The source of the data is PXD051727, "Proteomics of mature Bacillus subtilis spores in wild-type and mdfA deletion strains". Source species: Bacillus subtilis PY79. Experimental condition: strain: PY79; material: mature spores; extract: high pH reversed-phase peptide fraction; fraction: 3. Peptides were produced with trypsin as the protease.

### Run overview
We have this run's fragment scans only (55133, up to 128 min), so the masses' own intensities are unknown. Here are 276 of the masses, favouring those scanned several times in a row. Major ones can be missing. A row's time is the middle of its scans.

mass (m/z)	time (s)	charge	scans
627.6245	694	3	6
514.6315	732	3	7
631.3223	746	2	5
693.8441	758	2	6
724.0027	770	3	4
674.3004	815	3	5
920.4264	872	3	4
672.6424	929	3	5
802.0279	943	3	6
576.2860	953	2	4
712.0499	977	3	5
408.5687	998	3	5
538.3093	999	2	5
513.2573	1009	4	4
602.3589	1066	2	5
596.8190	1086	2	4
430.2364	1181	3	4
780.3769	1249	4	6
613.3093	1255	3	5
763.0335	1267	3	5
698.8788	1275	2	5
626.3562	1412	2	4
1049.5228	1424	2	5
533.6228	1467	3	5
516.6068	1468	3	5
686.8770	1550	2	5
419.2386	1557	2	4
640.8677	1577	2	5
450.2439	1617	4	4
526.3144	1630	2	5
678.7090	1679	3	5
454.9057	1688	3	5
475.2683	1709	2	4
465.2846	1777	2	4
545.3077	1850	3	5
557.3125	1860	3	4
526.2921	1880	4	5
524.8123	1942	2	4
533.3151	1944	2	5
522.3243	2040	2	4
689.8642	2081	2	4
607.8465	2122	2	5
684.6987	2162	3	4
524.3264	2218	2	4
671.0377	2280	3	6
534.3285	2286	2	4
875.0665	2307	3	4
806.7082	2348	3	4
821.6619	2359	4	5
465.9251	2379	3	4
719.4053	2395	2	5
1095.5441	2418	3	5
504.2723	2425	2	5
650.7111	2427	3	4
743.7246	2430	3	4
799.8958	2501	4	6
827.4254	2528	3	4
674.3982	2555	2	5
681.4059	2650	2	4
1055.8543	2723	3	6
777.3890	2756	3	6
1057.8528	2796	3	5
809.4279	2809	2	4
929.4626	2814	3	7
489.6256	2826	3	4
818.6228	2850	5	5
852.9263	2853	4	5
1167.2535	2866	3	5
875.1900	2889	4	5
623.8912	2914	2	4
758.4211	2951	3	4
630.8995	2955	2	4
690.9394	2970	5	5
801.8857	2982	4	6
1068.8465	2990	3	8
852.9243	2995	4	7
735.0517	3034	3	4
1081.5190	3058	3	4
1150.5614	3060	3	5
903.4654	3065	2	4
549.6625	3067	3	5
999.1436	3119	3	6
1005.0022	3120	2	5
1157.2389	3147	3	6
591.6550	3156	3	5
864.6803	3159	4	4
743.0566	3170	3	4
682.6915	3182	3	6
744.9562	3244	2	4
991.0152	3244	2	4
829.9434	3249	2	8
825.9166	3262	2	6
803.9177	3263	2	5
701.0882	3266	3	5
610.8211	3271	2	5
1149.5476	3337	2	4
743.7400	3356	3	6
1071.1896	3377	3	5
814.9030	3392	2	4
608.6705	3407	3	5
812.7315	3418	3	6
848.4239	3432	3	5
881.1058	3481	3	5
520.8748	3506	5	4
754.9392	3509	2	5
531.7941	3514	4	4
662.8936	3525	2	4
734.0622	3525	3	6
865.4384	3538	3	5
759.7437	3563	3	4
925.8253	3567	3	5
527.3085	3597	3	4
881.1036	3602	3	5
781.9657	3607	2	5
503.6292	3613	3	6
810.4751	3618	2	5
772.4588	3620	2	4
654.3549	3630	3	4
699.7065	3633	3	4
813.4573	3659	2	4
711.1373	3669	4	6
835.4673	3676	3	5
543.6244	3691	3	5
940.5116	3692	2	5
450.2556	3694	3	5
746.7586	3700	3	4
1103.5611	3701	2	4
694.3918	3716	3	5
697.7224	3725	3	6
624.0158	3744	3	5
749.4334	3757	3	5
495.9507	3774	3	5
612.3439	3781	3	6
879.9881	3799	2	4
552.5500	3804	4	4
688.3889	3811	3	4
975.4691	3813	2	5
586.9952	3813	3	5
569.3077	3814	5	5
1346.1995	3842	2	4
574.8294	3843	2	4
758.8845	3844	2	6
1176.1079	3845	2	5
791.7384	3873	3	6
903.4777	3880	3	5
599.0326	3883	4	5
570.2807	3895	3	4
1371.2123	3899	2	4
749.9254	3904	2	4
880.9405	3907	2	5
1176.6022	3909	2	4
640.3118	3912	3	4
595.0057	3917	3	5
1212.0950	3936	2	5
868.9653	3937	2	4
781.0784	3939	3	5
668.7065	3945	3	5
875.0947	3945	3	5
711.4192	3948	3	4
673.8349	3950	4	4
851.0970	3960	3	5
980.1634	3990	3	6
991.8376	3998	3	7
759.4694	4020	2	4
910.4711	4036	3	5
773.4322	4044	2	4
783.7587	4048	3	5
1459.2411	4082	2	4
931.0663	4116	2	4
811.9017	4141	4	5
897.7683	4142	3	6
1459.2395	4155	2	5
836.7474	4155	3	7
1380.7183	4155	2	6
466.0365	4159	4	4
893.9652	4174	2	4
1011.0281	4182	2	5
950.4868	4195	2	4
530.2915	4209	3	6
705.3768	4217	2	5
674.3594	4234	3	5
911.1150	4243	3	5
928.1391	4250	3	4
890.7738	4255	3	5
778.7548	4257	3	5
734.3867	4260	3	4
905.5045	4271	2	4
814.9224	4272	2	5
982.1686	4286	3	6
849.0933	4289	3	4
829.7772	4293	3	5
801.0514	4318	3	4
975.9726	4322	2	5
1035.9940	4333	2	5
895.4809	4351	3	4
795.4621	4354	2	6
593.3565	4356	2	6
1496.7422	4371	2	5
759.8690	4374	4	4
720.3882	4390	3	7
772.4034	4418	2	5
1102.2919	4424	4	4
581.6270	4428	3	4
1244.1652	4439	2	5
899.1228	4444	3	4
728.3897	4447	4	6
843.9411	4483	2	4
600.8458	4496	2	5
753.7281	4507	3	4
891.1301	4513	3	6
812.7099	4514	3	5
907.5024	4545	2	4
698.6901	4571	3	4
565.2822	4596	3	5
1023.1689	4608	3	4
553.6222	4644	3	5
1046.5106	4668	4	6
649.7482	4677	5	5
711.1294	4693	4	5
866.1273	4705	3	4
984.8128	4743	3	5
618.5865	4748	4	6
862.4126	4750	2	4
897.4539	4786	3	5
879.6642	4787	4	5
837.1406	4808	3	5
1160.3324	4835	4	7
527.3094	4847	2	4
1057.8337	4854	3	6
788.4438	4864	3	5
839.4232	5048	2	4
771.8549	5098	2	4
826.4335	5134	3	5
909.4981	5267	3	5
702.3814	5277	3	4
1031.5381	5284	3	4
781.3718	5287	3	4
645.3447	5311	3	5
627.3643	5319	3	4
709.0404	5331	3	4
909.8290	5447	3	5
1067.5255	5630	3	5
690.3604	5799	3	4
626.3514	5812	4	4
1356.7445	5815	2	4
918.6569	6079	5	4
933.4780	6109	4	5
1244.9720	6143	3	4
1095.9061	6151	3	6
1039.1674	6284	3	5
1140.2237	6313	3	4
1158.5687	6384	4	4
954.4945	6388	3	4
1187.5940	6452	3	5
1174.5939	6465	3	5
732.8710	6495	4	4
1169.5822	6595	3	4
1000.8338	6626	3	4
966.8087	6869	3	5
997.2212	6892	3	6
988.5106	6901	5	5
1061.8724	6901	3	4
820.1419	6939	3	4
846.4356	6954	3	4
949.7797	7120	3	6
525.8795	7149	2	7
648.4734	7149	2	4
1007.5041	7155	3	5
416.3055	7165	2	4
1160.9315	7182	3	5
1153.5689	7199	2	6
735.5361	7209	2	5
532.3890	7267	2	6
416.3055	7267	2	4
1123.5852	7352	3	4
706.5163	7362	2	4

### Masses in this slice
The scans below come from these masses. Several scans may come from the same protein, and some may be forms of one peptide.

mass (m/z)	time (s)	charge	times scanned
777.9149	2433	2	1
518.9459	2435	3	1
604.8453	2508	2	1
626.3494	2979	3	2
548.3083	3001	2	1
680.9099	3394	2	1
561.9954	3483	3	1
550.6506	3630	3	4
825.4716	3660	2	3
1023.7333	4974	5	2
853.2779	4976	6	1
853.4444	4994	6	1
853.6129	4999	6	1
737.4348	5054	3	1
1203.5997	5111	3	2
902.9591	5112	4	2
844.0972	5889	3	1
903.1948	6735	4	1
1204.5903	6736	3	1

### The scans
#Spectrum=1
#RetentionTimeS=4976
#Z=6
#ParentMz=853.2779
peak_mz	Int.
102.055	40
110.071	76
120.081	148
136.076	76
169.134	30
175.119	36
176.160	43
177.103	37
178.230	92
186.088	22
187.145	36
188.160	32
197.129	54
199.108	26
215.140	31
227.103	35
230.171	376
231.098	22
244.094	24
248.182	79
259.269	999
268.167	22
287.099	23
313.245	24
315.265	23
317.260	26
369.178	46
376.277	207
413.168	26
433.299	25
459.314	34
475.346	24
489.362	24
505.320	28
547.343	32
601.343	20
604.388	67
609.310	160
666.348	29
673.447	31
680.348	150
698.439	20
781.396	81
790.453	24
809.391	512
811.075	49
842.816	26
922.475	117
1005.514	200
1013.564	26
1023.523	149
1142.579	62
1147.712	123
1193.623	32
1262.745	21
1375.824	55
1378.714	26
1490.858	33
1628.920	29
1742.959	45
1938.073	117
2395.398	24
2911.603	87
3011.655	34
Assignment: [TMT6plex]-TYDAEITLGFSTTTEDQTGETVETK[TMT6plex]PVNHDIDK[TMT6plex]ADVEK[TMT6plex] - probable
From: tRNA pseudouridine synthase B (truB, P32732)
Assigned peaks:
* 376.277 = y1
* 505.320 = y2
* 604.388 = y3
* 790.453 = y5
* 1147.712 = y6
* 1262.745 = y7
* 1375.824 = y8
* 1490.858 = y9
* 1938.073 = y13
* 2911.603 = y20
* 609.310 = b3
* 680.348 = b4
* 809.391 = b5
* 922.475 = b6
* 1023.523 = b7
* 1193.623 = b9
* 1005.514 = b7-H2O
* 781.396 = a5
* 169.134 = internal-PV-CO
* 187.145 = internal-IT-CO
* 197.129 = internal-PV
* 215.140 = internal-IT
* 231.098 = internal-TE
* 244.094 = internal-DQ
* 459.314 = internal-TK[TMT6plex]
* 102.055 = immonium E
* 110.071 = immonium H
* 120.081 = immonium F
* 136.076 = immonium Y
* 230.171 = whole tag

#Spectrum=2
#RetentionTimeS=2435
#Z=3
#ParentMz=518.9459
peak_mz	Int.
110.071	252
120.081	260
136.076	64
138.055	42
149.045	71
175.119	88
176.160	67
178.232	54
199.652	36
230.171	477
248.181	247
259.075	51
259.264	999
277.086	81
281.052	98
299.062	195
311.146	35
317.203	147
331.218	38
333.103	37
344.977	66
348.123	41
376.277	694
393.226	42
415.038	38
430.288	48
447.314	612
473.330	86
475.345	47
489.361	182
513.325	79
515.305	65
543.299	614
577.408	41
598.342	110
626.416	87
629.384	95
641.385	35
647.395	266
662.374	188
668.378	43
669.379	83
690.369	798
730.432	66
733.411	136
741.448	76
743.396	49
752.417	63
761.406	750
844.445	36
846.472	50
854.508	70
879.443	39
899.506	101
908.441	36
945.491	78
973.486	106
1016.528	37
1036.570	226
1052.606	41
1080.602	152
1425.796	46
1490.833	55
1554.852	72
Assignment: [TMT6plex]-SPEFAM[Oxidation]EAAK[TMT6plex] - confident
From: Phosphoglucomutase (pgcA, P18159)
Assigned peaks:
* 376.277 = y1
* 447.314 = y2
* 647.395 = y4
* 317.203 = b1
* 543.299 = b3
* 690.369 = b4
* 761.406 = b5
* 908.441 = b6
* 430.288 = y2-NH3
* 629.384 = y4-H2O
* 730.432 = y5-CH4SO
* 743.396 = b5-H2O
* 844.445 = b6-CH4SO
* 973.486 = b7-CH4SO
* 515.305 = a3
* 662.374 = a4
* 733.411 = a5
* 259.075 = internal-M[Oxidation]E-H2O
* 277.086 = internal-M[Oxidation]E
* 348.123 = internal-AM[Oxidation]E
* 120.081 = immonium F
* 230.171 = whole tag

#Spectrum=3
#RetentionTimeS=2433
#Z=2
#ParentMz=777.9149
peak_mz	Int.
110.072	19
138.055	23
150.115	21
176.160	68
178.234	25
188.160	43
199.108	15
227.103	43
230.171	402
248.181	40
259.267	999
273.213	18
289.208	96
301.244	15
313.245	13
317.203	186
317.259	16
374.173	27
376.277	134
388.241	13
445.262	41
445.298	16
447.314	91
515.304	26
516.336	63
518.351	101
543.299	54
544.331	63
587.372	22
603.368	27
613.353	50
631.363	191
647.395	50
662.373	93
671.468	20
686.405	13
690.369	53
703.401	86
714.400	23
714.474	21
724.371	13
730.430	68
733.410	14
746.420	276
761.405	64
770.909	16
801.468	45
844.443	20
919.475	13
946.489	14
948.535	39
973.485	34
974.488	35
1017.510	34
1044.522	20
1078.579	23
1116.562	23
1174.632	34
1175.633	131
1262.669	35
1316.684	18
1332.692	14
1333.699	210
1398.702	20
The same neutral mass as scan 2, in a different charge state and at about the same time. The peaks in common include scan 2's b1, b3, b4, b5, y1, y2 and y4.
Assignment: [TMT6plex]-SPEFAM[Oxidation]EAAK[TMT6plex] - confident
From: Phosphoglucomutase (pgcA, P18159)
Assigned peaks:
* 376.277 = y1
* 447.314 = y2
* 518.351 = y3
* 647.395 = y4
* 317.203 = b1
* 543.299 = b3
* 690.369 = b4
* 761.405 = b5
* 730.430 = y5-CH4SO
* 801.468 = y6-CH4SO
* 948.535 = y7-CH4SO
* 1174.632 = y9-CH4SO
* 844.443 = b6-CH4SO
* 973.485 = b7-CH4SO
* 1044.522 = b8-CH4SO
* 289.208 = a1
* 515.304 = a3
* 662.373 = a4
* 733.410 = a5
* 230.171 = whole tag
* 974.488 = b7-CH4SO iso1

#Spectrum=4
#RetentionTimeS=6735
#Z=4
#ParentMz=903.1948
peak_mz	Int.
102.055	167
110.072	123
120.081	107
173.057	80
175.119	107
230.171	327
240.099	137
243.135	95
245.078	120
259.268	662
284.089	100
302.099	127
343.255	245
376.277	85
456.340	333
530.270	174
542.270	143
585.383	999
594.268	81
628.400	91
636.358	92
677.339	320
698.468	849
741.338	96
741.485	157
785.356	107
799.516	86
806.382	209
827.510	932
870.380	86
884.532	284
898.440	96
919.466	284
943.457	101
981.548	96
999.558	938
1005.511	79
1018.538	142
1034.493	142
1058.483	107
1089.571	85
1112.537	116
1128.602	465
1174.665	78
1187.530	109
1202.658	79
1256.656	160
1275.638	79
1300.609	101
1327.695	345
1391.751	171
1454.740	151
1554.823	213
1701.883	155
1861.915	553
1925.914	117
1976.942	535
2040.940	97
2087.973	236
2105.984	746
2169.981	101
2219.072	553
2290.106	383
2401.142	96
Assignment: [TMT6plex]-LIELEGDEQALEDC[Carbamidomethyl]FYK[TMT6plex]DLEFGTGGM[Oxidation]R - confident
From: Phosphoglucomutase (pgcA, P18159)
Assigned peaks:
* 175.119 = y1
* 594.268 = y6
* 741.338 = y7
* 870.380 = y8
* 1925.914 = y14
* 2040.940 = y15
* 2169.981 = y16
* 343.255 = b1
* 456.340 = b2
* 585.383 = b3
* 698.468 = b4
* 827.510 = b5
* 884.532 = b6
* 999.558 = b7
* 1128.602 = b8
* 1256.656 = b9
* 1327.695 = b10
* 530.270 = y6-CH4SO
* 677.339 = y7-CH4SO
* 806.382 = y8-CH4SO
* 919.466 = y9-CH4SO
* 1034.493 = y10-CH4SO
* 1391.751 = y11-CH4SO
* 1554.823 = y12-CH4SO
* 1701.883 = y13-CH4SO
* 1861.915 = y14-CH4SO
* 1976.942 = y15-CH4SO
* 2105.984 = y16-CH4SO
* 2219.072 = y17-CH4SO
* 2290.106 = y18-CH4SO
* 981.548 = b7-H2O
* 799.516 = a5
* 173.057 = internal-GD
* 243.135 = internal-IE
* 245.078 = internal-DE
* 284.089 = internal-EGD-H2O
* 302.099 = internal-EGD
* 636.358 = internal-YK[TMT6plex]D
* 102.055 = immonium E
* 120.081 = immonium F
* 230.171 = whole tag

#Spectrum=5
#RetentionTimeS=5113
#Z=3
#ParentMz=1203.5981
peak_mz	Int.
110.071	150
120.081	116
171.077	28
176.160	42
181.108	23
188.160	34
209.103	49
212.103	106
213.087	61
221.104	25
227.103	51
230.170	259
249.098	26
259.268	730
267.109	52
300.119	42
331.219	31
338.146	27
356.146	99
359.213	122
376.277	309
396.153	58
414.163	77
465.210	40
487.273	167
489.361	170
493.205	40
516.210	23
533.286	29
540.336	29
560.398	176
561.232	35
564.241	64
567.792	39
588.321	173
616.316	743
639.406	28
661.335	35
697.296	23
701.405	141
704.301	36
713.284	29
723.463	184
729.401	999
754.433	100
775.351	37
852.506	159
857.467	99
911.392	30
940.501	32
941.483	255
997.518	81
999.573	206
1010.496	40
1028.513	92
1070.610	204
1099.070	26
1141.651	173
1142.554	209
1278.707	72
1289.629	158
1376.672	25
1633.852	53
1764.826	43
Assignment: [TMT6plex]-EQELPDSNFSTVTSPNPEEHAAFEYAIK[TMT6plex] - confident
From: Phosphoglucomutase (pgcA, P18159)
Assigned peaks:
* 376.277 = y1
* 489.361 = y2
* 560.398 = y3
* 723.463 = y4
* 852.506 = y5
* 999.573 = y6
* 1070.610 = y7
* 1141.651 = y8
* 1278.707 = y9
* 1633.852 = y12
* 359.213 = b1
* 487.273 = b2
* 616.316 = b3
* 729.401 = b4
* 941.483 = b6
* 1028.513 = b7
* 1142.554 = b8
* 1289.629 = b9
* 1010.496 = b7-H2O
* 331.219 = a1
* 588.321 = a3
* 701.405 = a4
* 181.108 = internal-HA-CO
* 209.103 = internal-HA
* 212.103 = internal-PN
* 213.087 = internal-PD
* 227.103 = internal-PE
* 249.098 = internal-EH-H2O
* 267.109 = internal-EH
* 300.119 = internal-PDS
* 338.146 = internal-EHA
* 356.146 = internal-PEE
* 396.153 = internal-EEH
* 414.163 = internal-PDSN
* 493.205 = internal-PEEH
* 561.232 = internal-PDSNF
* 564.241 = internal-PEEHA
* 704.301 = internal-PNPEEH
* 110.071 = immonium H
* 120.081 = immonium F
* 230.170 = whole tag

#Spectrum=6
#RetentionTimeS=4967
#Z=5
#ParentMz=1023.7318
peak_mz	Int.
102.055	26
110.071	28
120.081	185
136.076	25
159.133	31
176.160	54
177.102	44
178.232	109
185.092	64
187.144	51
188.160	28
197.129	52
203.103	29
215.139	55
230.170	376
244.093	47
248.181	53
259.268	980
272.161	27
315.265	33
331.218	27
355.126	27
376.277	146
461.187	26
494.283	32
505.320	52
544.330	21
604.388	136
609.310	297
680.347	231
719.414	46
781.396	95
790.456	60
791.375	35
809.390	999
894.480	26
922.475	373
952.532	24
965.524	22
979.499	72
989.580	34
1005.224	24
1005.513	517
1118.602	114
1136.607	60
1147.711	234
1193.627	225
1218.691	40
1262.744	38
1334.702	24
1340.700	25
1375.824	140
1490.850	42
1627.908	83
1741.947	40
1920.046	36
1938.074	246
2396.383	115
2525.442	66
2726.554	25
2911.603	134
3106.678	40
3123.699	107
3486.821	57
The same neutral mass as scan 1, at another charge and at about the same time. Shared peaks include that scan's y3, y5, y6, y7, y8, y9, y13 and y20.
Assignment: [TMT6plex]-TYDAEITLGFSTTTEDQTGETVETK[TMT6plex]PVNHDIDK[TMT6plex]ADVEK[TMT6plex] - confident
From: tRNA pseudouridine synthase B (truB, P32732)
Assigned peaks:
* 376.277 = y1
* 505.320 = y2
* 604.388 = y3
* 719.414 = y4
* 790.456 = y5
* 1147.711 = y6
* 1262.744 = y7
* 1375.824 = y8
* 1490.850 = y9
* 1627.908 = y10
* 1741.947 = y11
* 1938.074 = y13
* 2396.383 = y15
* 2525.442 = y16
* 2911.603 = y20
* 331.218 = b1
* 494.283 = b2
* 609.310 = b3
* 680.347 = b4
* 809.390 = b5
* 922.475 = b6
* 1136.607 = b8
* 1193.627 = b9
* 1340.700 = b10
* 3123.699 = y22-NH3
* 791.375 = b5-H2O
* 1005.513 = b7-H2O
* 1118.602 = b8-H2O
* 781.396 = a5
* 894.480 = a6
* 185.092 = internal-TT-H2O
* 187.144 = internal-IT-CO
* 197.129 = internal-PV
* 203.103 = internal-TT
* 215.139 = internal-IT
* 244.093 = internal-DQ
* 272.161 = internal-TLG
* 544.330 = internal-DK[TMT6plex]A
* 102.055 = immonium E
* 110.071 = immonium H
* 120.081 = immonium F
* 136.076 = immonium Y
* 230.170 = whole tag

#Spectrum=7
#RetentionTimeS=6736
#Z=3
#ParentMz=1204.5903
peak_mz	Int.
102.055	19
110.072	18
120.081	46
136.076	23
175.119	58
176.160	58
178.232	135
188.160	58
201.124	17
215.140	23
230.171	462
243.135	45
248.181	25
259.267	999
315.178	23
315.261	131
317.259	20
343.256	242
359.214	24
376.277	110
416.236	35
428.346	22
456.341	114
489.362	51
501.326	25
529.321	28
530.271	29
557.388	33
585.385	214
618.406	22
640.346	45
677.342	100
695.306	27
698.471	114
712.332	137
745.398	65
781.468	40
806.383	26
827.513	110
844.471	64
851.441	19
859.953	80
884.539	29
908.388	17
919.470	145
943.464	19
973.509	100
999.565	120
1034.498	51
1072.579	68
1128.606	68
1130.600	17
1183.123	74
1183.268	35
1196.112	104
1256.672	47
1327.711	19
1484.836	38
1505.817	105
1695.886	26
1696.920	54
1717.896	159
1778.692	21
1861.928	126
Assignment: [TMT6plex]-LIELEGDEQALEDC[Carbamidomethyl]FYK[TMT6plex]DLEFGTGGM[Oxidation]R with an M+2 precursor - probable
From: Phosphoglucomutase (pgcA, P18159)
Assigned peaks:
* 175.119 = y1
* 343.256 = b1
* 456.341 = b2
* 585.385 = b3
* 698.471 = b4
* 827.513 = b5
* 884.539 = b6
* 999.565 = b7
* 1128.606 = b8
* 1256.672 = b9
* 1327.711 = b10
* 315.178 = y3-CH4SO
* 530.271 = y6-CH4SO
* 677.342 = y7-CH4SO
* 806.383 = y8-CH4SO
* 919.470 = y9-CH4SO
* 1034.498 = y10-CH4SO
* 1861.928 = y14-CH4SO
* 315.261 = a1
* 428.346 = a2
* 557.388 = a3
* 102.055 = immonium E
* 120.081 = immonium F
* 136.076 = immonium Y
* 230.171 = whole tag

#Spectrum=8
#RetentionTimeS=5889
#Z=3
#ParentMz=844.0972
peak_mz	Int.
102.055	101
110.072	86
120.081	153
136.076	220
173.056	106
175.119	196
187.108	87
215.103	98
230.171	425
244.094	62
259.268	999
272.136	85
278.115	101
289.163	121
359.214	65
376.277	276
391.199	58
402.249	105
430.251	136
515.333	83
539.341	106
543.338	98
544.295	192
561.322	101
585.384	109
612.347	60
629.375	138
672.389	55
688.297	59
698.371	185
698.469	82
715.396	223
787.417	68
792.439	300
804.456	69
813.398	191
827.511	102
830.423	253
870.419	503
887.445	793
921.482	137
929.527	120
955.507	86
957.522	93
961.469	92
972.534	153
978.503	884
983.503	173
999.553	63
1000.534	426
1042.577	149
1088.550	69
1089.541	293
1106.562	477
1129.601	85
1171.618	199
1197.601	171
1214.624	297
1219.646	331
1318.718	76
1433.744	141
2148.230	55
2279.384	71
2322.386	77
Compared with scan 4, this peptide measures about 1079.48 Da lighter. Shared peaks include scan 4's b3, b4, b5 and b7. Moved by the same mass: scan 4's y15 to 961.469 (y5 here).
Assignment: [TMT6plex]-LIELEGDEQALEDC[Carbamidomethyl]FYK[TMT6plex] - probable
From: Phosphoglucomutase (pgcA, P18159)
Assigned peaks:
* 376.277 = y1
* 539.341 = y2
* 961.469 = y5
* 585.384 = b3
* 698.469 = b4
* 827.511 = b5
* 999.553 = b7
* 102.055 = immonium E
* 120.081 = immonium F
* 136.076 = immonium Y
* 230.171 = whole tag

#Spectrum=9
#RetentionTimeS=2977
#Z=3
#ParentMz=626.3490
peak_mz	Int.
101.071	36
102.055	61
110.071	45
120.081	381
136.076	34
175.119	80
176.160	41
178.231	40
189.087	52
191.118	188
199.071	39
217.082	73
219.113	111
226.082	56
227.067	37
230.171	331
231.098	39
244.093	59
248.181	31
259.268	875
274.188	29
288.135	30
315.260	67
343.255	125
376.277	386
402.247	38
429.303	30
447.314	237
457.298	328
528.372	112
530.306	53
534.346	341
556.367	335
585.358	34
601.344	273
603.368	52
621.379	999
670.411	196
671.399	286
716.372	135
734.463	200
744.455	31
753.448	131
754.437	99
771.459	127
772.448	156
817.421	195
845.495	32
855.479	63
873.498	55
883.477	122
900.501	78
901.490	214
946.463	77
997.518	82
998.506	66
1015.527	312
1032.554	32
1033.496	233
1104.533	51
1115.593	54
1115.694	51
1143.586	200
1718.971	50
Assignment: none found

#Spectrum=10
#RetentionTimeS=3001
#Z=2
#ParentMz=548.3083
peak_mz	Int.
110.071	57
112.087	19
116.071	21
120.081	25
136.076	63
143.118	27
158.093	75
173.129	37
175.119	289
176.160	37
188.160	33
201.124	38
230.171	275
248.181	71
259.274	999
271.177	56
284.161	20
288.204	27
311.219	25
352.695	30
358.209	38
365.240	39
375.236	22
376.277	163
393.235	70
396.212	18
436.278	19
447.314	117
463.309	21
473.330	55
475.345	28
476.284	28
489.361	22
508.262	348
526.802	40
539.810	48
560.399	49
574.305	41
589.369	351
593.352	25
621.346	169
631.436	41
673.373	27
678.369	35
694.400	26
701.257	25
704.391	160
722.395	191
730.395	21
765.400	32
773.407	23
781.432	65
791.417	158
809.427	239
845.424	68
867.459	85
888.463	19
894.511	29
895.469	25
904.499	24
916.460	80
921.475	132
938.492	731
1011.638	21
Assignment: no confident match

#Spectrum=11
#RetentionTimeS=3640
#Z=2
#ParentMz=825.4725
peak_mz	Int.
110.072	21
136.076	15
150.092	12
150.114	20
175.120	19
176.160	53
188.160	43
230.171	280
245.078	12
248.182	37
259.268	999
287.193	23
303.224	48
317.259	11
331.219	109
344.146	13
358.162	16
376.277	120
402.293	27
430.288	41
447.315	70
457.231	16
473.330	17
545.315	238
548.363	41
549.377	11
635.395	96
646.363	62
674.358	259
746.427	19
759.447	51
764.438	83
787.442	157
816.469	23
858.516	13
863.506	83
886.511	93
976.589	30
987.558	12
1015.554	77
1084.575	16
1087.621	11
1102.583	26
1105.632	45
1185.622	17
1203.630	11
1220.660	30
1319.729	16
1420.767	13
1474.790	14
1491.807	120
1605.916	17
Assignment: [TMT6plex]-TVDEIVESTAK[TMT6plex] - confident
From: Phosphoglucomutase (pgcA, P18159)
Assigned peaks:
* 376.277 = y1
* 447.315 = y2
* 548.363 = y3
* 635.395 = y4
* 764.438 = y5
* 863.506 = y6
* 976.589 = y7
* 1105.632 = y8
* 1220.660 = y9
* 1319.729 = y10
* 331.219 = b1
* 430.288 = b2
* 545.315 = b3
* 674.358 = b4
* 787.442 = b5
* 886.511 = b6
* 1015.554 = b7
* 1102.583 = b8
* 1203.630 = b9
* 746.427 = y5-H2O
* 1087.621 = y8-H2O
* 1084.575 = b8-H2O
* 1185.622 = b9-H2O
* 303.224 = a1
* 402.293 = a2
* 646.363 = a4
* 759.447 = a5
* 858.516 = a6
* 987.558 = a7
* 816.469 = p-H2O 2+
* 245.078 = internal-DE
* 344.146 = internal-VDE
* 358.162 = internal-DEI
* 457.231 = internal-VDEI
* 230.171 = whole tag

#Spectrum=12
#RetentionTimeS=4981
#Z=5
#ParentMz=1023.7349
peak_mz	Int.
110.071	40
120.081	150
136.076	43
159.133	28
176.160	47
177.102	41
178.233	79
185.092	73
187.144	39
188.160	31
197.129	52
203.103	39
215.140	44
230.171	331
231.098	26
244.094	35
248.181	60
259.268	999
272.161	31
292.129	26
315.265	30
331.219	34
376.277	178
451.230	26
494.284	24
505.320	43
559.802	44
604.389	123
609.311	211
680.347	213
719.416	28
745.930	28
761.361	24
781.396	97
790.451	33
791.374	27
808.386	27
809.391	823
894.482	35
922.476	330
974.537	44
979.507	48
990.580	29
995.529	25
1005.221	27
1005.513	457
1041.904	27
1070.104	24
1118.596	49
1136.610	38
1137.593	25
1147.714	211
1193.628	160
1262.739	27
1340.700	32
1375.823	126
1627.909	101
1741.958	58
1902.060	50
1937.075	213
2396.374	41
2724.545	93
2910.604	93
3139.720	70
Same neutral mass as scan 1, in a different charge state and at about the same time. Shared peaks include that scan's b9, y1, y2, y3, y5, y6, y7 and y8.
Assignment: [TMT6plex]-TYDAEITLGFSTTTEDQTGETVETK[TMT6plex]PVNHDIDK[TMT6plex]ADVEK[TMT6plex] - confident
From: tRNA pseudouridine synthase B (truB, P32732)
Assigned peaks:
* 376.277 = y1
* 505.320 = y2
* 604.389 = y3
* 719.416 = y4
* 790.451 = y5
* 1147.714 = y6
* 1262.739 = y7
* 1375.823 = y8
* 745.930 = y9 2+
* 1627.909 = y10
* 1741.958 = y11
* 2396.374 = y15
* 331.219 = b1
* 494.284 = b2
* 609.311 = b3
* 680.347 = b4
* 809.391 = b5
* 922.476 = b6
* 1136.610 = b8
* 1193.628 = b9
* 1340.700 = b10
* 791.374 = b5-H2O
* 1005.513 = b7-H2O
* 1118.596 = b8-H2O
* 781.396 = a5
* 894.482 = a6
* 185.092 = internal-TT-H2O
* 187.144 = internal-IT-CO
* 197.129 = internal-PV
* 203.103 = internal-TT
* 215.140 = internal-IT
* 231.098 = internal-TE
* 244.094 = internal-DQ
* 272.161 = internal-TLG
* 292.129 = internal-GFS
* 110.071 = immonium H
* 120.081 = immonium F
* 136.076 = immonium Y
* 230.171 = whole tag

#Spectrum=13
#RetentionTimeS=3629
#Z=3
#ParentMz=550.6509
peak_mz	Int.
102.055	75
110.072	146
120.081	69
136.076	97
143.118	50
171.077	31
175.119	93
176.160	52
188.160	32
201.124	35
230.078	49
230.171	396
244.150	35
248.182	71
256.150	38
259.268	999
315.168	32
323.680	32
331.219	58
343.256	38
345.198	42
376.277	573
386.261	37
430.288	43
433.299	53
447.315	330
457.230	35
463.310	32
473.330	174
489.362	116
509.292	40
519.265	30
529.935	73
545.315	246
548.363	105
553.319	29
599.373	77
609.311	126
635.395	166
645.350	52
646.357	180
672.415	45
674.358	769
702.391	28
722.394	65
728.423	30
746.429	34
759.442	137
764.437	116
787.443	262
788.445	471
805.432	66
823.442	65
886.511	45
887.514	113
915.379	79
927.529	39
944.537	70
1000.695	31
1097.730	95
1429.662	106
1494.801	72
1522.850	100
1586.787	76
The same neutral mass as scan 11, in a different charge state and at about the same time. The peaks in common include that scan's b4, b5, b6, y1, y2, y3, y4 and y5.
Assignment: [TMT6plex]-TVDEIVESTAK[TMT6plex] - confident
From: Phosphoglucomutase (pgcA, P18159)
Assigned peaks:
* 376.277 = y1
* 447.315 = y2
* 548.363 = y3
* 635.395 = y4
* 764.437 = y5
* 553.319 = y8 2+
* 331.219 = b1
* 430.288 = b2
* 545.315 = b3
* 674.358 = b4
* 787.443 = b5
* 886.511 = b6
* 746.429 = y5-H2O
* 759.442 = a5
* 457.230 = internal-VDEI
* 102.055 = immonium E
* 230.171 = whole tag

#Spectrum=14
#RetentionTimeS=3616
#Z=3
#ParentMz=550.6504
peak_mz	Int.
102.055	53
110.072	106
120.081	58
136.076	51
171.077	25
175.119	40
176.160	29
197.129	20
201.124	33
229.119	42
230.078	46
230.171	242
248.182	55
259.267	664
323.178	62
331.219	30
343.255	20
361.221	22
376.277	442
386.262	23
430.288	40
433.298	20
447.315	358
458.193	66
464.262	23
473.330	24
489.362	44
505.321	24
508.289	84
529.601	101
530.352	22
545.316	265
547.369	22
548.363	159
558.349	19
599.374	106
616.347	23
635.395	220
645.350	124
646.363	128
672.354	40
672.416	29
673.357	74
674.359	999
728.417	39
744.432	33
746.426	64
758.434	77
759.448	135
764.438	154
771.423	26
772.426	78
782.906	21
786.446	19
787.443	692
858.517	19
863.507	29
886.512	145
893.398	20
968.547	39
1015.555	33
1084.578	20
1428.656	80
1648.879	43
Same neutral mass as scan 11, in a different charge state and at about the same time. Recurring here: that scan's b6, b7, y1, y2, y3, y4, y5 and y6.
Assignment: [TMT6plex]-TVDEIVESTAK[TMT6plex] - confident
From: Phosphoglucomutase (pgcA, P18159)
Assigned peaks:
* 376.277 = y1
* 447.315 = y2
* 548.363 = y3
* 635.395 = y4
* 764.438 = y5
* 863.507 = y6
* 331.219 = b1
* 430.288 = b2
* 545.316 = b3
* 674.359 = b4
* 787.443 = b5
* 886.512 = b6
* 1015.555 = b7
* 530.352 = y3-H2O
* 746.426 = y5-H2O
* 1084.578 = b8-H2O
* 646.363 = a4
* 759.448 = a5
* 858.517 = a6
* 201.124 = internal-VE-CO
* 229.119 = internal-VE
* 102.055 = immonium E
* 230.171 = whole tag

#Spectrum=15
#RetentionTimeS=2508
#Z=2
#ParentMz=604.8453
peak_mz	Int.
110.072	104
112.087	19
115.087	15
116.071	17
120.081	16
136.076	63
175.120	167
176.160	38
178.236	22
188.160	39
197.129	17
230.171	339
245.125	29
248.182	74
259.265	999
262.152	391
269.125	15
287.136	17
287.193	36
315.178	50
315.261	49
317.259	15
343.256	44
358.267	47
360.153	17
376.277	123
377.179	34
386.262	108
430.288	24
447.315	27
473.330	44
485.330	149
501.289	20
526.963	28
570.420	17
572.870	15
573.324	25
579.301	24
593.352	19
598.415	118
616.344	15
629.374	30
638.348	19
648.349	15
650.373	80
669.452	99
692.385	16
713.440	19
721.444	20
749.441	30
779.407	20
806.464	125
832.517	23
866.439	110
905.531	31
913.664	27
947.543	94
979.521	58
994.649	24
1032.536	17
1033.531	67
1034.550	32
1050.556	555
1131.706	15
Assignment: [TMT6plex]-GVVIAYDSR - confident
From: Phosphoglucomutase (pgcA, P18159)
Assigned peaks:
* 175.120 = y1
* 262.152 = y2
* 377.179 = y3
* 287.193 = b1
* 386.262 = b2
* 485.330 = b3
* 598.415 = b4
* 669.452 = b5
* 832.517 = b6
* 947.543 = b7
* 245.125 = y2-NH3
* 360.153 = y3-NH3
* 358.267 = a2
* 570.420 = a4
* 112.087 = immonium R-NH3
* 136.076 = immonium Y
* 230.171 = whole tag

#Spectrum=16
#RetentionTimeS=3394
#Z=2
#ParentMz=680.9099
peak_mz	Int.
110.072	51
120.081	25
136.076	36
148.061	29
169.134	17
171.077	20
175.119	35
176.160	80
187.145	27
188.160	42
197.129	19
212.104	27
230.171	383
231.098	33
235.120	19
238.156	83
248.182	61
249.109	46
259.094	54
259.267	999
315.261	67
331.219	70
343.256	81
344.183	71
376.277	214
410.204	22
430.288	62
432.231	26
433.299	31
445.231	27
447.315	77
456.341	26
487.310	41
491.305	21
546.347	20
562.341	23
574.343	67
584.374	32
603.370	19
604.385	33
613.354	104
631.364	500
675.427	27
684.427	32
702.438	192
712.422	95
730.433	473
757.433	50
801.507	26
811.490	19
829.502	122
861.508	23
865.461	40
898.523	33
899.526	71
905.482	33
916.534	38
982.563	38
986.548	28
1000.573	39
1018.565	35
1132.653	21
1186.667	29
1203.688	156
Assignment: [TMT6plex]-IIGEDIDK[TMT6plex] - probable
From: Phosphoglucomutase (pgcA, P18159)
Assigned peaks:
* 376.277 = y1
* 491.305 = y2
* 604.385 = y3
* 905.482 = y6
* 1018.565 = y7
* 343.256 = b1
* 456.341 = b2
* 757.433 = b5
* 315.261 = a1
* 230.171 = whole tag

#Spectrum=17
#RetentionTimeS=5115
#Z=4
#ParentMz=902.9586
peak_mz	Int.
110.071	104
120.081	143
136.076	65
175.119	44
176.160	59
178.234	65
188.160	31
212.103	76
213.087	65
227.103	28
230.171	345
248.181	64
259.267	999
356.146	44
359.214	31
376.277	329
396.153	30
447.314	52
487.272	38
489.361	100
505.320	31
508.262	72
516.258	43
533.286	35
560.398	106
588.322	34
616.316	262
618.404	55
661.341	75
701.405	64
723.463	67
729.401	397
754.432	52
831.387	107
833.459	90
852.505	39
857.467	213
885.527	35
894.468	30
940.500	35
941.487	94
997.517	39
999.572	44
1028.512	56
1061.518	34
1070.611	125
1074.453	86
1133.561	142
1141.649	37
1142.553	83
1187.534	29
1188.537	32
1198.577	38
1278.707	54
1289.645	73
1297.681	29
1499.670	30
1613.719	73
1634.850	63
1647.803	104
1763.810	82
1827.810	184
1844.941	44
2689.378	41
Same neutral mass as scan 5, at another charge and at about the same time. Recurring here: scan 5's y2, y3, y4, y5, y6, y7, y8 and y9.
Assignment: [TMT6plex]-EQELPDSNFSTVTSPNPEEHAAFEYAIK[TMT6plex] - probable
From: Phosphoglucomutase (pgcA, P18159)
Assigned peaks:
* 376.277 = y1
* 489.361 = y2
* 560.398 = y3
* 723.463 = y4
* 852.505 = y5
* 999.572 = y6
* 1070.611 = y7
* 1141.649 = y8
* 1278.707 = y9
* 1844.941 = y14
* 359.214 = b1
* 487.272 = b2
* 616.316 = b3
* 729.401 = b4
* 941.487 = b6
* 1028.512 = b7
* 1142.553 = b8
* 588.322 = a3
* 701.405 = a4
* 356.146 = internal-PEE
* 396.153 = internal-EEH
* 110.071 = immonium H
* 120.081 = immonium F
* 136.076 = immonium Y
* 230.171 = whole tag

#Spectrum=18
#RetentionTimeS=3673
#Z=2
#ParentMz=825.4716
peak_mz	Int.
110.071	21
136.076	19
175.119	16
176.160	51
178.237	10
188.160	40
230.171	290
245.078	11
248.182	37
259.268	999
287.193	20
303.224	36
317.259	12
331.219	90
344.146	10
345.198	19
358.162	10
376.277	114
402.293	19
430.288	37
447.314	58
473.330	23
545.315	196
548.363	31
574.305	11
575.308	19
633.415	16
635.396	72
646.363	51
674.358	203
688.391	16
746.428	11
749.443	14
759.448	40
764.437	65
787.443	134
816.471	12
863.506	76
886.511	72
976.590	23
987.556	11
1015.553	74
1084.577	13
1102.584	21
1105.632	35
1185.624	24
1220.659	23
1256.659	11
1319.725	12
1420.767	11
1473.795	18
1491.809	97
Same neutral mass as scan 14, in a different charge state. The peaks in common include scan 14's b6, b7, y1, y2, y3, y4, y5 and y6.
Assignment: [TMT6plex]-TVDEIVESTAK[TMT6plex] - confident
From: Phosphoglucomutase (pgcA, P18159)
Assigned peaks:
* 376.277 = y1
* 447.314 = y2
* 548.363 = y3
* 635.396 = y4
* 764.437 = y5
* 863.506 = y6
* 976.590 = y7
* 1105.632 = y8
* 1220.659 = y9
* 1319.725 = y10
* 331.219 = b1
* 430.288 = b2
* 545.315 = b3
* 674.358 = b4
* 787.443 = b5
* 886.511 = b6
* 1015.553 = b7
* 1102.584 = b8
* 746.428 = y5-H2O
* 1084.577 = b8-H2O
* 1185.624 = b9-H2O
* 1256.659 = b10-H2O
* 303.224 = a1
* 402.293 = a2
* 646.363 = a4
* 759.448 = a5
* 987.556 = a7
* 816.471 = p-H2O 2+
* 245.078 = internal-DE
* 344.146 = internal-VDE
* 358.162 = internal-DEI
* 230.171 = whole tag

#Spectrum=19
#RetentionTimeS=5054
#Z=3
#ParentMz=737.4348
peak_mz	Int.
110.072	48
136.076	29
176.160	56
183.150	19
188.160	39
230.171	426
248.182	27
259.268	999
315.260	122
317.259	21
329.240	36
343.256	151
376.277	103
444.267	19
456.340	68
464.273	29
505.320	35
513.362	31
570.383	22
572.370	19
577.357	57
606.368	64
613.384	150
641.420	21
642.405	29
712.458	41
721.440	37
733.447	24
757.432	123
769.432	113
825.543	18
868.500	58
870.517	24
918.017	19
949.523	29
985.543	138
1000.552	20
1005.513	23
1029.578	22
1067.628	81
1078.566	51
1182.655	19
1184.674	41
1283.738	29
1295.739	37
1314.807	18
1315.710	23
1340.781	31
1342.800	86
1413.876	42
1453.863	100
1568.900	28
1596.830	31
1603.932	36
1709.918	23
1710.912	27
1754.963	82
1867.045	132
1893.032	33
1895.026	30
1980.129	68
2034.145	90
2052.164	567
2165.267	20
Relative to scan 16, the neutral mass is about 849.48 Da heavier. Recurring here: that scan's b1, b2, b5 and y1. Shifted by that mass: scan 16's y2 to 1340.781 (y7 here), y3 to 1453.863 (y8 here), y6 to 1754.963 (y11 here).
Assignment: [TMT6plex]-IIGEDIDK[TMT6plex]VYTEK[TMT6plex] - confident
From: Phosphoglucomutase (pgcA, P18159)
Assigned peaks:
* 376.277 = y1
* 505.320 = y2
* 606.368 = y3
* 769.432 = y4
* 868.500 = y5
* 613.384 = y6 2+
* 1340.781 = y7
* 1453.863 = y8
* 1568.900 = y9
* 1754.963 = y11
* 343.256 = b1
* 456.340 = b2
* 513.362 = b3
* 642.405 = b4
* 757.432 = b5
* 870.517 = b6
* 985.543 = b7
* 1342.800 = b8
* 721.440 = b9 2+
* 918.017 = b12 2+
* 315.260 = a1
* 1314.807 = a8
* 136.076 = immonium Y
* 230.171 = whole tag

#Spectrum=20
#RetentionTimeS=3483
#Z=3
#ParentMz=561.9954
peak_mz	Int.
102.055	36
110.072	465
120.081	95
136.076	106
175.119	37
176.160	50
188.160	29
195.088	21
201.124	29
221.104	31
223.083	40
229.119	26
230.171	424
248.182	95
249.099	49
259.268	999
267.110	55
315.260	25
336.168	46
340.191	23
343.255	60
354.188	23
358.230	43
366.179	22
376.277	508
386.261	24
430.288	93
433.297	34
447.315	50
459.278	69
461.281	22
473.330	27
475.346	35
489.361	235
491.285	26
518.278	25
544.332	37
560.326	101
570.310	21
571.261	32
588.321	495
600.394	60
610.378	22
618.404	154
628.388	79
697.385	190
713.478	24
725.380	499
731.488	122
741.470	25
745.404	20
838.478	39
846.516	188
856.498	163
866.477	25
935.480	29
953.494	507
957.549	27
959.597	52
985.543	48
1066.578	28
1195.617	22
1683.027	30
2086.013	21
Assignment: [TMT6plex]-QTEHLDLELK[TMT6plex] - confident
From: Phosphoglucomutase (pgcA, P18159)
Assigned peaks:
* 376.277 = y1
* 489.361 = y2
* 618.404 = y3
* 731.488 = y4
* 846.516 = y5
* 959.597 = y6
* 358.230 = b1
* 459.278 = b2
* 588.321 = b3
* 725.380 = b4
* 953.494 = b6
* 1066.578 = b7
* 1195.617 = b8
* 600.394 = y3-H2O
* 713.478 = y4-H2O
* 570.310 = b3-H2O
* 354.188 = b4-H2O 2+
* 935.480 = b6-H2O
* 560.326 = a3
* 697.385 = a4
* 201.124 = internal-LD-CO
* 229.119 = internal-LD
* 249.099 = internal-EH-H2O
* 267.110 = internal-EH
* 366.179 = internal-HLD
* 102.055 = immonium E
* 110.072 = immonium H
* 230.171 = whole tag

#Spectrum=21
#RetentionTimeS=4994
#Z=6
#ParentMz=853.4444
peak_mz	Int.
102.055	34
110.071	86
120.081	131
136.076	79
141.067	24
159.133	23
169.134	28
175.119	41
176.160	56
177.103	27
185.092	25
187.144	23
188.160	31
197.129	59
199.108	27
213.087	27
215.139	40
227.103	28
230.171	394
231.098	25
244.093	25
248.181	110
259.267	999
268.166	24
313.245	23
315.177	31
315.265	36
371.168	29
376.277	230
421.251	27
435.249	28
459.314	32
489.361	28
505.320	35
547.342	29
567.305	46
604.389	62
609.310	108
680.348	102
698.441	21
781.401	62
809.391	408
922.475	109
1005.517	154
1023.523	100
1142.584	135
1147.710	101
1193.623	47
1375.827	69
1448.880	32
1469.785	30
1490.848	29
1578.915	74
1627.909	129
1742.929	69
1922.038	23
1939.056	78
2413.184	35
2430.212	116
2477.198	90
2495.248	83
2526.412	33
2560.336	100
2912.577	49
Against scan 12, the neutral mass is about 0.98 Da heavier. The peaks in common include that scan's b6, b9, y1, y2, y3, y6, y8 and y10. Moved by the same mass: scan 12's y11 to 1742.929.
Assignment: [TMT6plex]-TYDAEITLGFSTTTEDQTGETVETK[TMT6plex]PVN[Deamidated]HDIDK[TMT6plex]ADVEK[TMT6plex] - probable
From: tRNA pseudouridine synthase B (truB, P32732)
Assigned peaks:
* 376.277 = y1
* 505.320 = y2
* 604.389 = y3
* 1147.710 = y6
* 1375.827 = y8
* 1490.848 = y9
* 1627.909 = y10
* 1742.929 = y11
* 1939.056 = y13
* 2526.412 = y16
* 2912.577 = y20
* 609.310 = b3
* 680.348 = b4
* 809.391 = b5
* 922.475 = b6
* 1023.523 = b7
* 1193.623 = b9
* 1922.038 = y13-NH3
* 1005.517 = b7-H2O
* 781.401 = a5
* 169.134 = internal-PV-CO
* 187.144 = internal-IT-CO
* 197.129 = internal-PV
* 213.087 = internal-TE-H2O
* 215.139 = internal-IT
* 231.098 = internal-TE
* 244.093 = internal-DQ
* 459.314 = internal-TK[TMT6plex]
* 102.055 = immonium E
* 110.071 = immonium H
* 120.081 = immonium F
* 136.076 = immonium Y
* 230.171 = whole tag

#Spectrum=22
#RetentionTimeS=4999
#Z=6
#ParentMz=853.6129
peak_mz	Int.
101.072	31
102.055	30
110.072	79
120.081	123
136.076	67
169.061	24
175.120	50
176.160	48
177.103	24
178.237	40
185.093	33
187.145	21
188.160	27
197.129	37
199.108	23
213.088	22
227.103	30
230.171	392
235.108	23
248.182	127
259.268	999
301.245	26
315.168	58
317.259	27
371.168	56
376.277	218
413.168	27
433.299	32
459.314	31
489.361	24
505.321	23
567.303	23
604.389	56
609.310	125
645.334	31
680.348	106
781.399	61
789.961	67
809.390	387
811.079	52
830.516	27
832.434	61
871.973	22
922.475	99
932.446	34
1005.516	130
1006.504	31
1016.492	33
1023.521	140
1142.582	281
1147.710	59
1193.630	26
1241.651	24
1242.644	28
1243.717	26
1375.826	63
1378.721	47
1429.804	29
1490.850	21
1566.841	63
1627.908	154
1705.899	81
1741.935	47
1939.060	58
Assignment: [TMT6plex]-TYDAEITLGFSTTTEDQTGETVETK[TMT6plex]PVN[Deamidated]HDIDK[TMT6plex]ADVEK[TMT6plex] with an M+1 precursor - likely; alternatively [TMT6plex]-TYDAEITLGFSTTTEDQTGETVETK[TMT6plex]PVNHDIDK[TMT6plex]ADVEK[TMT6plex] with an M+2 precursor - unlikely
Either deamidation, or the instrument picked a heavier isotope.
From: tRNA pseudouridine synthase B (truB, P32732)
Assigned peaks (top candidate):
* 376.277 = y1
* 505.321 = y2
* 604.389 = y3
* 1147.710 = y6
* 1375.826 = y8
* 1490.850 = y9
* 1627.908 = y10
* 871.973 = y11 2+
* 1939.060 = y13
* 609.310 = b3
* 680.348 = b4
* 809.390 = b5
* 922.475 = b6
* 1023.521 = b7
* 1193.630 = b9
* 1005.516 = b7-H2O
* 781.399 = a5
* 101.072 = immonium Q
* 102.055 = immonium E
* 110.072 = immonium H
* 120.081 = immonium F
* 136.076 = immonium Y
* 230.171 = whole tag

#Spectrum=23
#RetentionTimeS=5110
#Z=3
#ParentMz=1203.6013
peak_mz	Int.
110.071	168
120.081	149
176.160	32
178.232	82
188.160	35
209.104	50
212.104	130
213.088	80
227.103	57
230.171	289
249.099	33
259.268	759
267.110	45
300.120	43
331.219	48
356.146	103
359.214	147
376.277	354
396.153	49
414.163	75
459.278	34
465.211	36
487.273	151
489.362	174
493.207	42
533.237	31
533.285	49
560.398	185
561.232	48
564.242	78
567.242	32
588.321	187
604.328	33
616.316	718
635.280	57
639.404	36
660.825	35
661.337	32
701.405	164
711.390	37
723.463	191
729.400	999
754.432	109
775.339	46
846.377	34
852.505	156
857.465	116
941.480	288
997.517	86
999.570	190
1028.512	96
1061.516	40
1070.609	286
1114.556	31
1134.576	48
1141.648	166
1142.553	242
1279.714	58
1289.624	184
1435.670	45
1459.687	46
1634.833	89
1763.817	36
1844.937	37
The same precursor as scan 5 and at about the same time. Recurring here: scan 5's y1, y2, y3, y4, y5, y6, y7 and y8.
Assignment: [TMT6plex]-EQELPDSNFSTVTSPNPEEHAAFEYAIK[TMT6plex] - confident
From: Phosphoglucomutase (pgcA, P18159)
Assigned peaks:
* 376.277 = y1
* 489.362 = y2
* 560.398 = y3
* 723.463 = y4
* 852.505 = y5
* 999.570 = y6
* 1070.609 = y7
* 1141.648 = y8
* 1844.937 = y14
* 359.214 = b1
* 487.273 = b2
* 616.316 = b3
* 729.400 = b4
* 941.480 = b6
* 1028.512 = b7
* 1142.553 = b8
* 1289.624 = b9
* 711.390 = b4-H2O
* 1459.687 = b11-H2O
* 331.219 = a1
* 459.278 = a2
* 588.321 = a3
* 701.405 = a4
* 1114.556 = a8
* 209.104 = internal-HA
* 212.104 = internal-PN
* 213.088 = internal-PD
* 227.103 = internal-PE
* 249.099 = internal-EH-H2O
* 267.110 = internal-EH
* 300.120 = internal-PDS
* 356.146 = internal-PEE
* 396.153 = internal-EEH
* 414.163 = internal-PDSN
* 493.207 = internal-PEEH
* 561.232 = internal-PDSNF
* 564.242 = internal-PEEHA
* 567.242 = internal-PNPEE
* 635.280 = internal-PEEHAA
* 110.071 = immonium H
* 120.081 = immonium F
* 230.171 = whole tag

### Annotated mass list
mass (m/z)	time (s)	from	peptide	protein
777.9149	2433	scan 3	[TMT6plex]-SPEFAM[Oxidation]EAAK[TMT6plex]	pgcA
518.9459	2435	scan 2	[TMT6plex]-SPEFAM[Oxidation]EAAK[TMT6plex]	pgcA
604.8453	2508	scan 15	[TMT6plex]-GVVIAYDSR	pgcA
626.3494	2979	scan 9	unassigned	-
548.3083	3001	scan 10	unassigned	-
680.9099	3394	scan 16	[TMT6plex]-IIGEDIDK[TMT6plex]	pgcA
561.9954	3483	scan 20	[TMT6plex]-QTEHLDLELK[TMT6plex]	pgcA
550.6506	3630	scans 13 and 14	[TMT6plex]-TVDEIVESTAK[TMT6plex]	pgcA
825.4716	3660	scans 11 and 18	[TMT6plex]-TVDEIVESTAK[TMT6plex]	pgcA
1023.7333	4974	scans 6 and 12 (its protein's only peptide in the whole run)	[TMT6plex]-TYDAEITLGFSTTTEDQTGETVETK[TMT6plex]PVNHDIDK[TMT6plex]ADVEK[TMT6plex]	truB (rests on one peptide)
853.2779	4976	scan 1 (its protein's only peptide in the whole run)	[TMT6plex]-TYDAEITLGFSTTTEDQTGETVETK[TMT6plex]PVNHDIDK[TMT6plex]ADVEK[TMT6plex]	truB (rests on one peptide)
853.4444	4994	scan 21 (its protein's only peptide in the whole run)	[TMT6plex]-TYDAEITLGFSTTTEDQTGETVETK[TMT6plex]PVN[Deamidated]HDIDK[TMT6plex]ADVEK[TMT6plex]	truB (rests on one peptide)
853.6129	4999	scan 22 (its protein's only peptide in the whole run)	[TMT6plex]-TYDAEITLGFSTTTEDQTGETVETK[TMT6plex]PVN[Deamidated]HDIDK[TMT6plex]ADVEK[TMT6plex] with an M+1 precursor (uncertain)	truB (rests on one peptide)
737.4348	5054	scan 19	[TMT6plex]-IIGEDIDK[TMT6plex]VYTEK[TMT6plex]	pgcA
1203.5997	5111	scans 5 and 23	[TMT6plex]-EQELPDSNFSTVTSPNPEEHAAFEYAIK[TMT6plex]	pgcA
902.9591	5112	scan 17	[TMT6plex]-EQELPDSNFSTVTSPNPEEHAAFEYAIK[TMT6plex]	pgcA
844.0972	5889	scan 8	[TMT6plex]-LIELEGDEQALEDC[Carbamidomethyl]FYK[TMT6plex]	pgcA
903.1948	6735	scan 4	[TMT6plex]-LIELEGDEQALEDC[Carbamidomethyl]FYK[TMT6plex]DLEFGTGGM[Oxidation]R	pgcA
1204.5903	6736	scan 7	[TMT6plex]-LIELEGDEQALEDC[Carbamidomethyl]FYK[TMT6plex]DLEFGTGGM[Oxidation]R with an M+2 precursor	pgcA

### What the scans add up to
- Scans 2, 3, 4, 5, 7, 8, 11, 13, 14, 15, 16, 17, 18, 19, 20 and 23: 9 peptides of Phosphoglucomutase (pgcA, P18159). These scans cover residues 12-21, 24-50, 87-95, 98-107, 202-214, 262-289 and 571-581 of its 581 residues.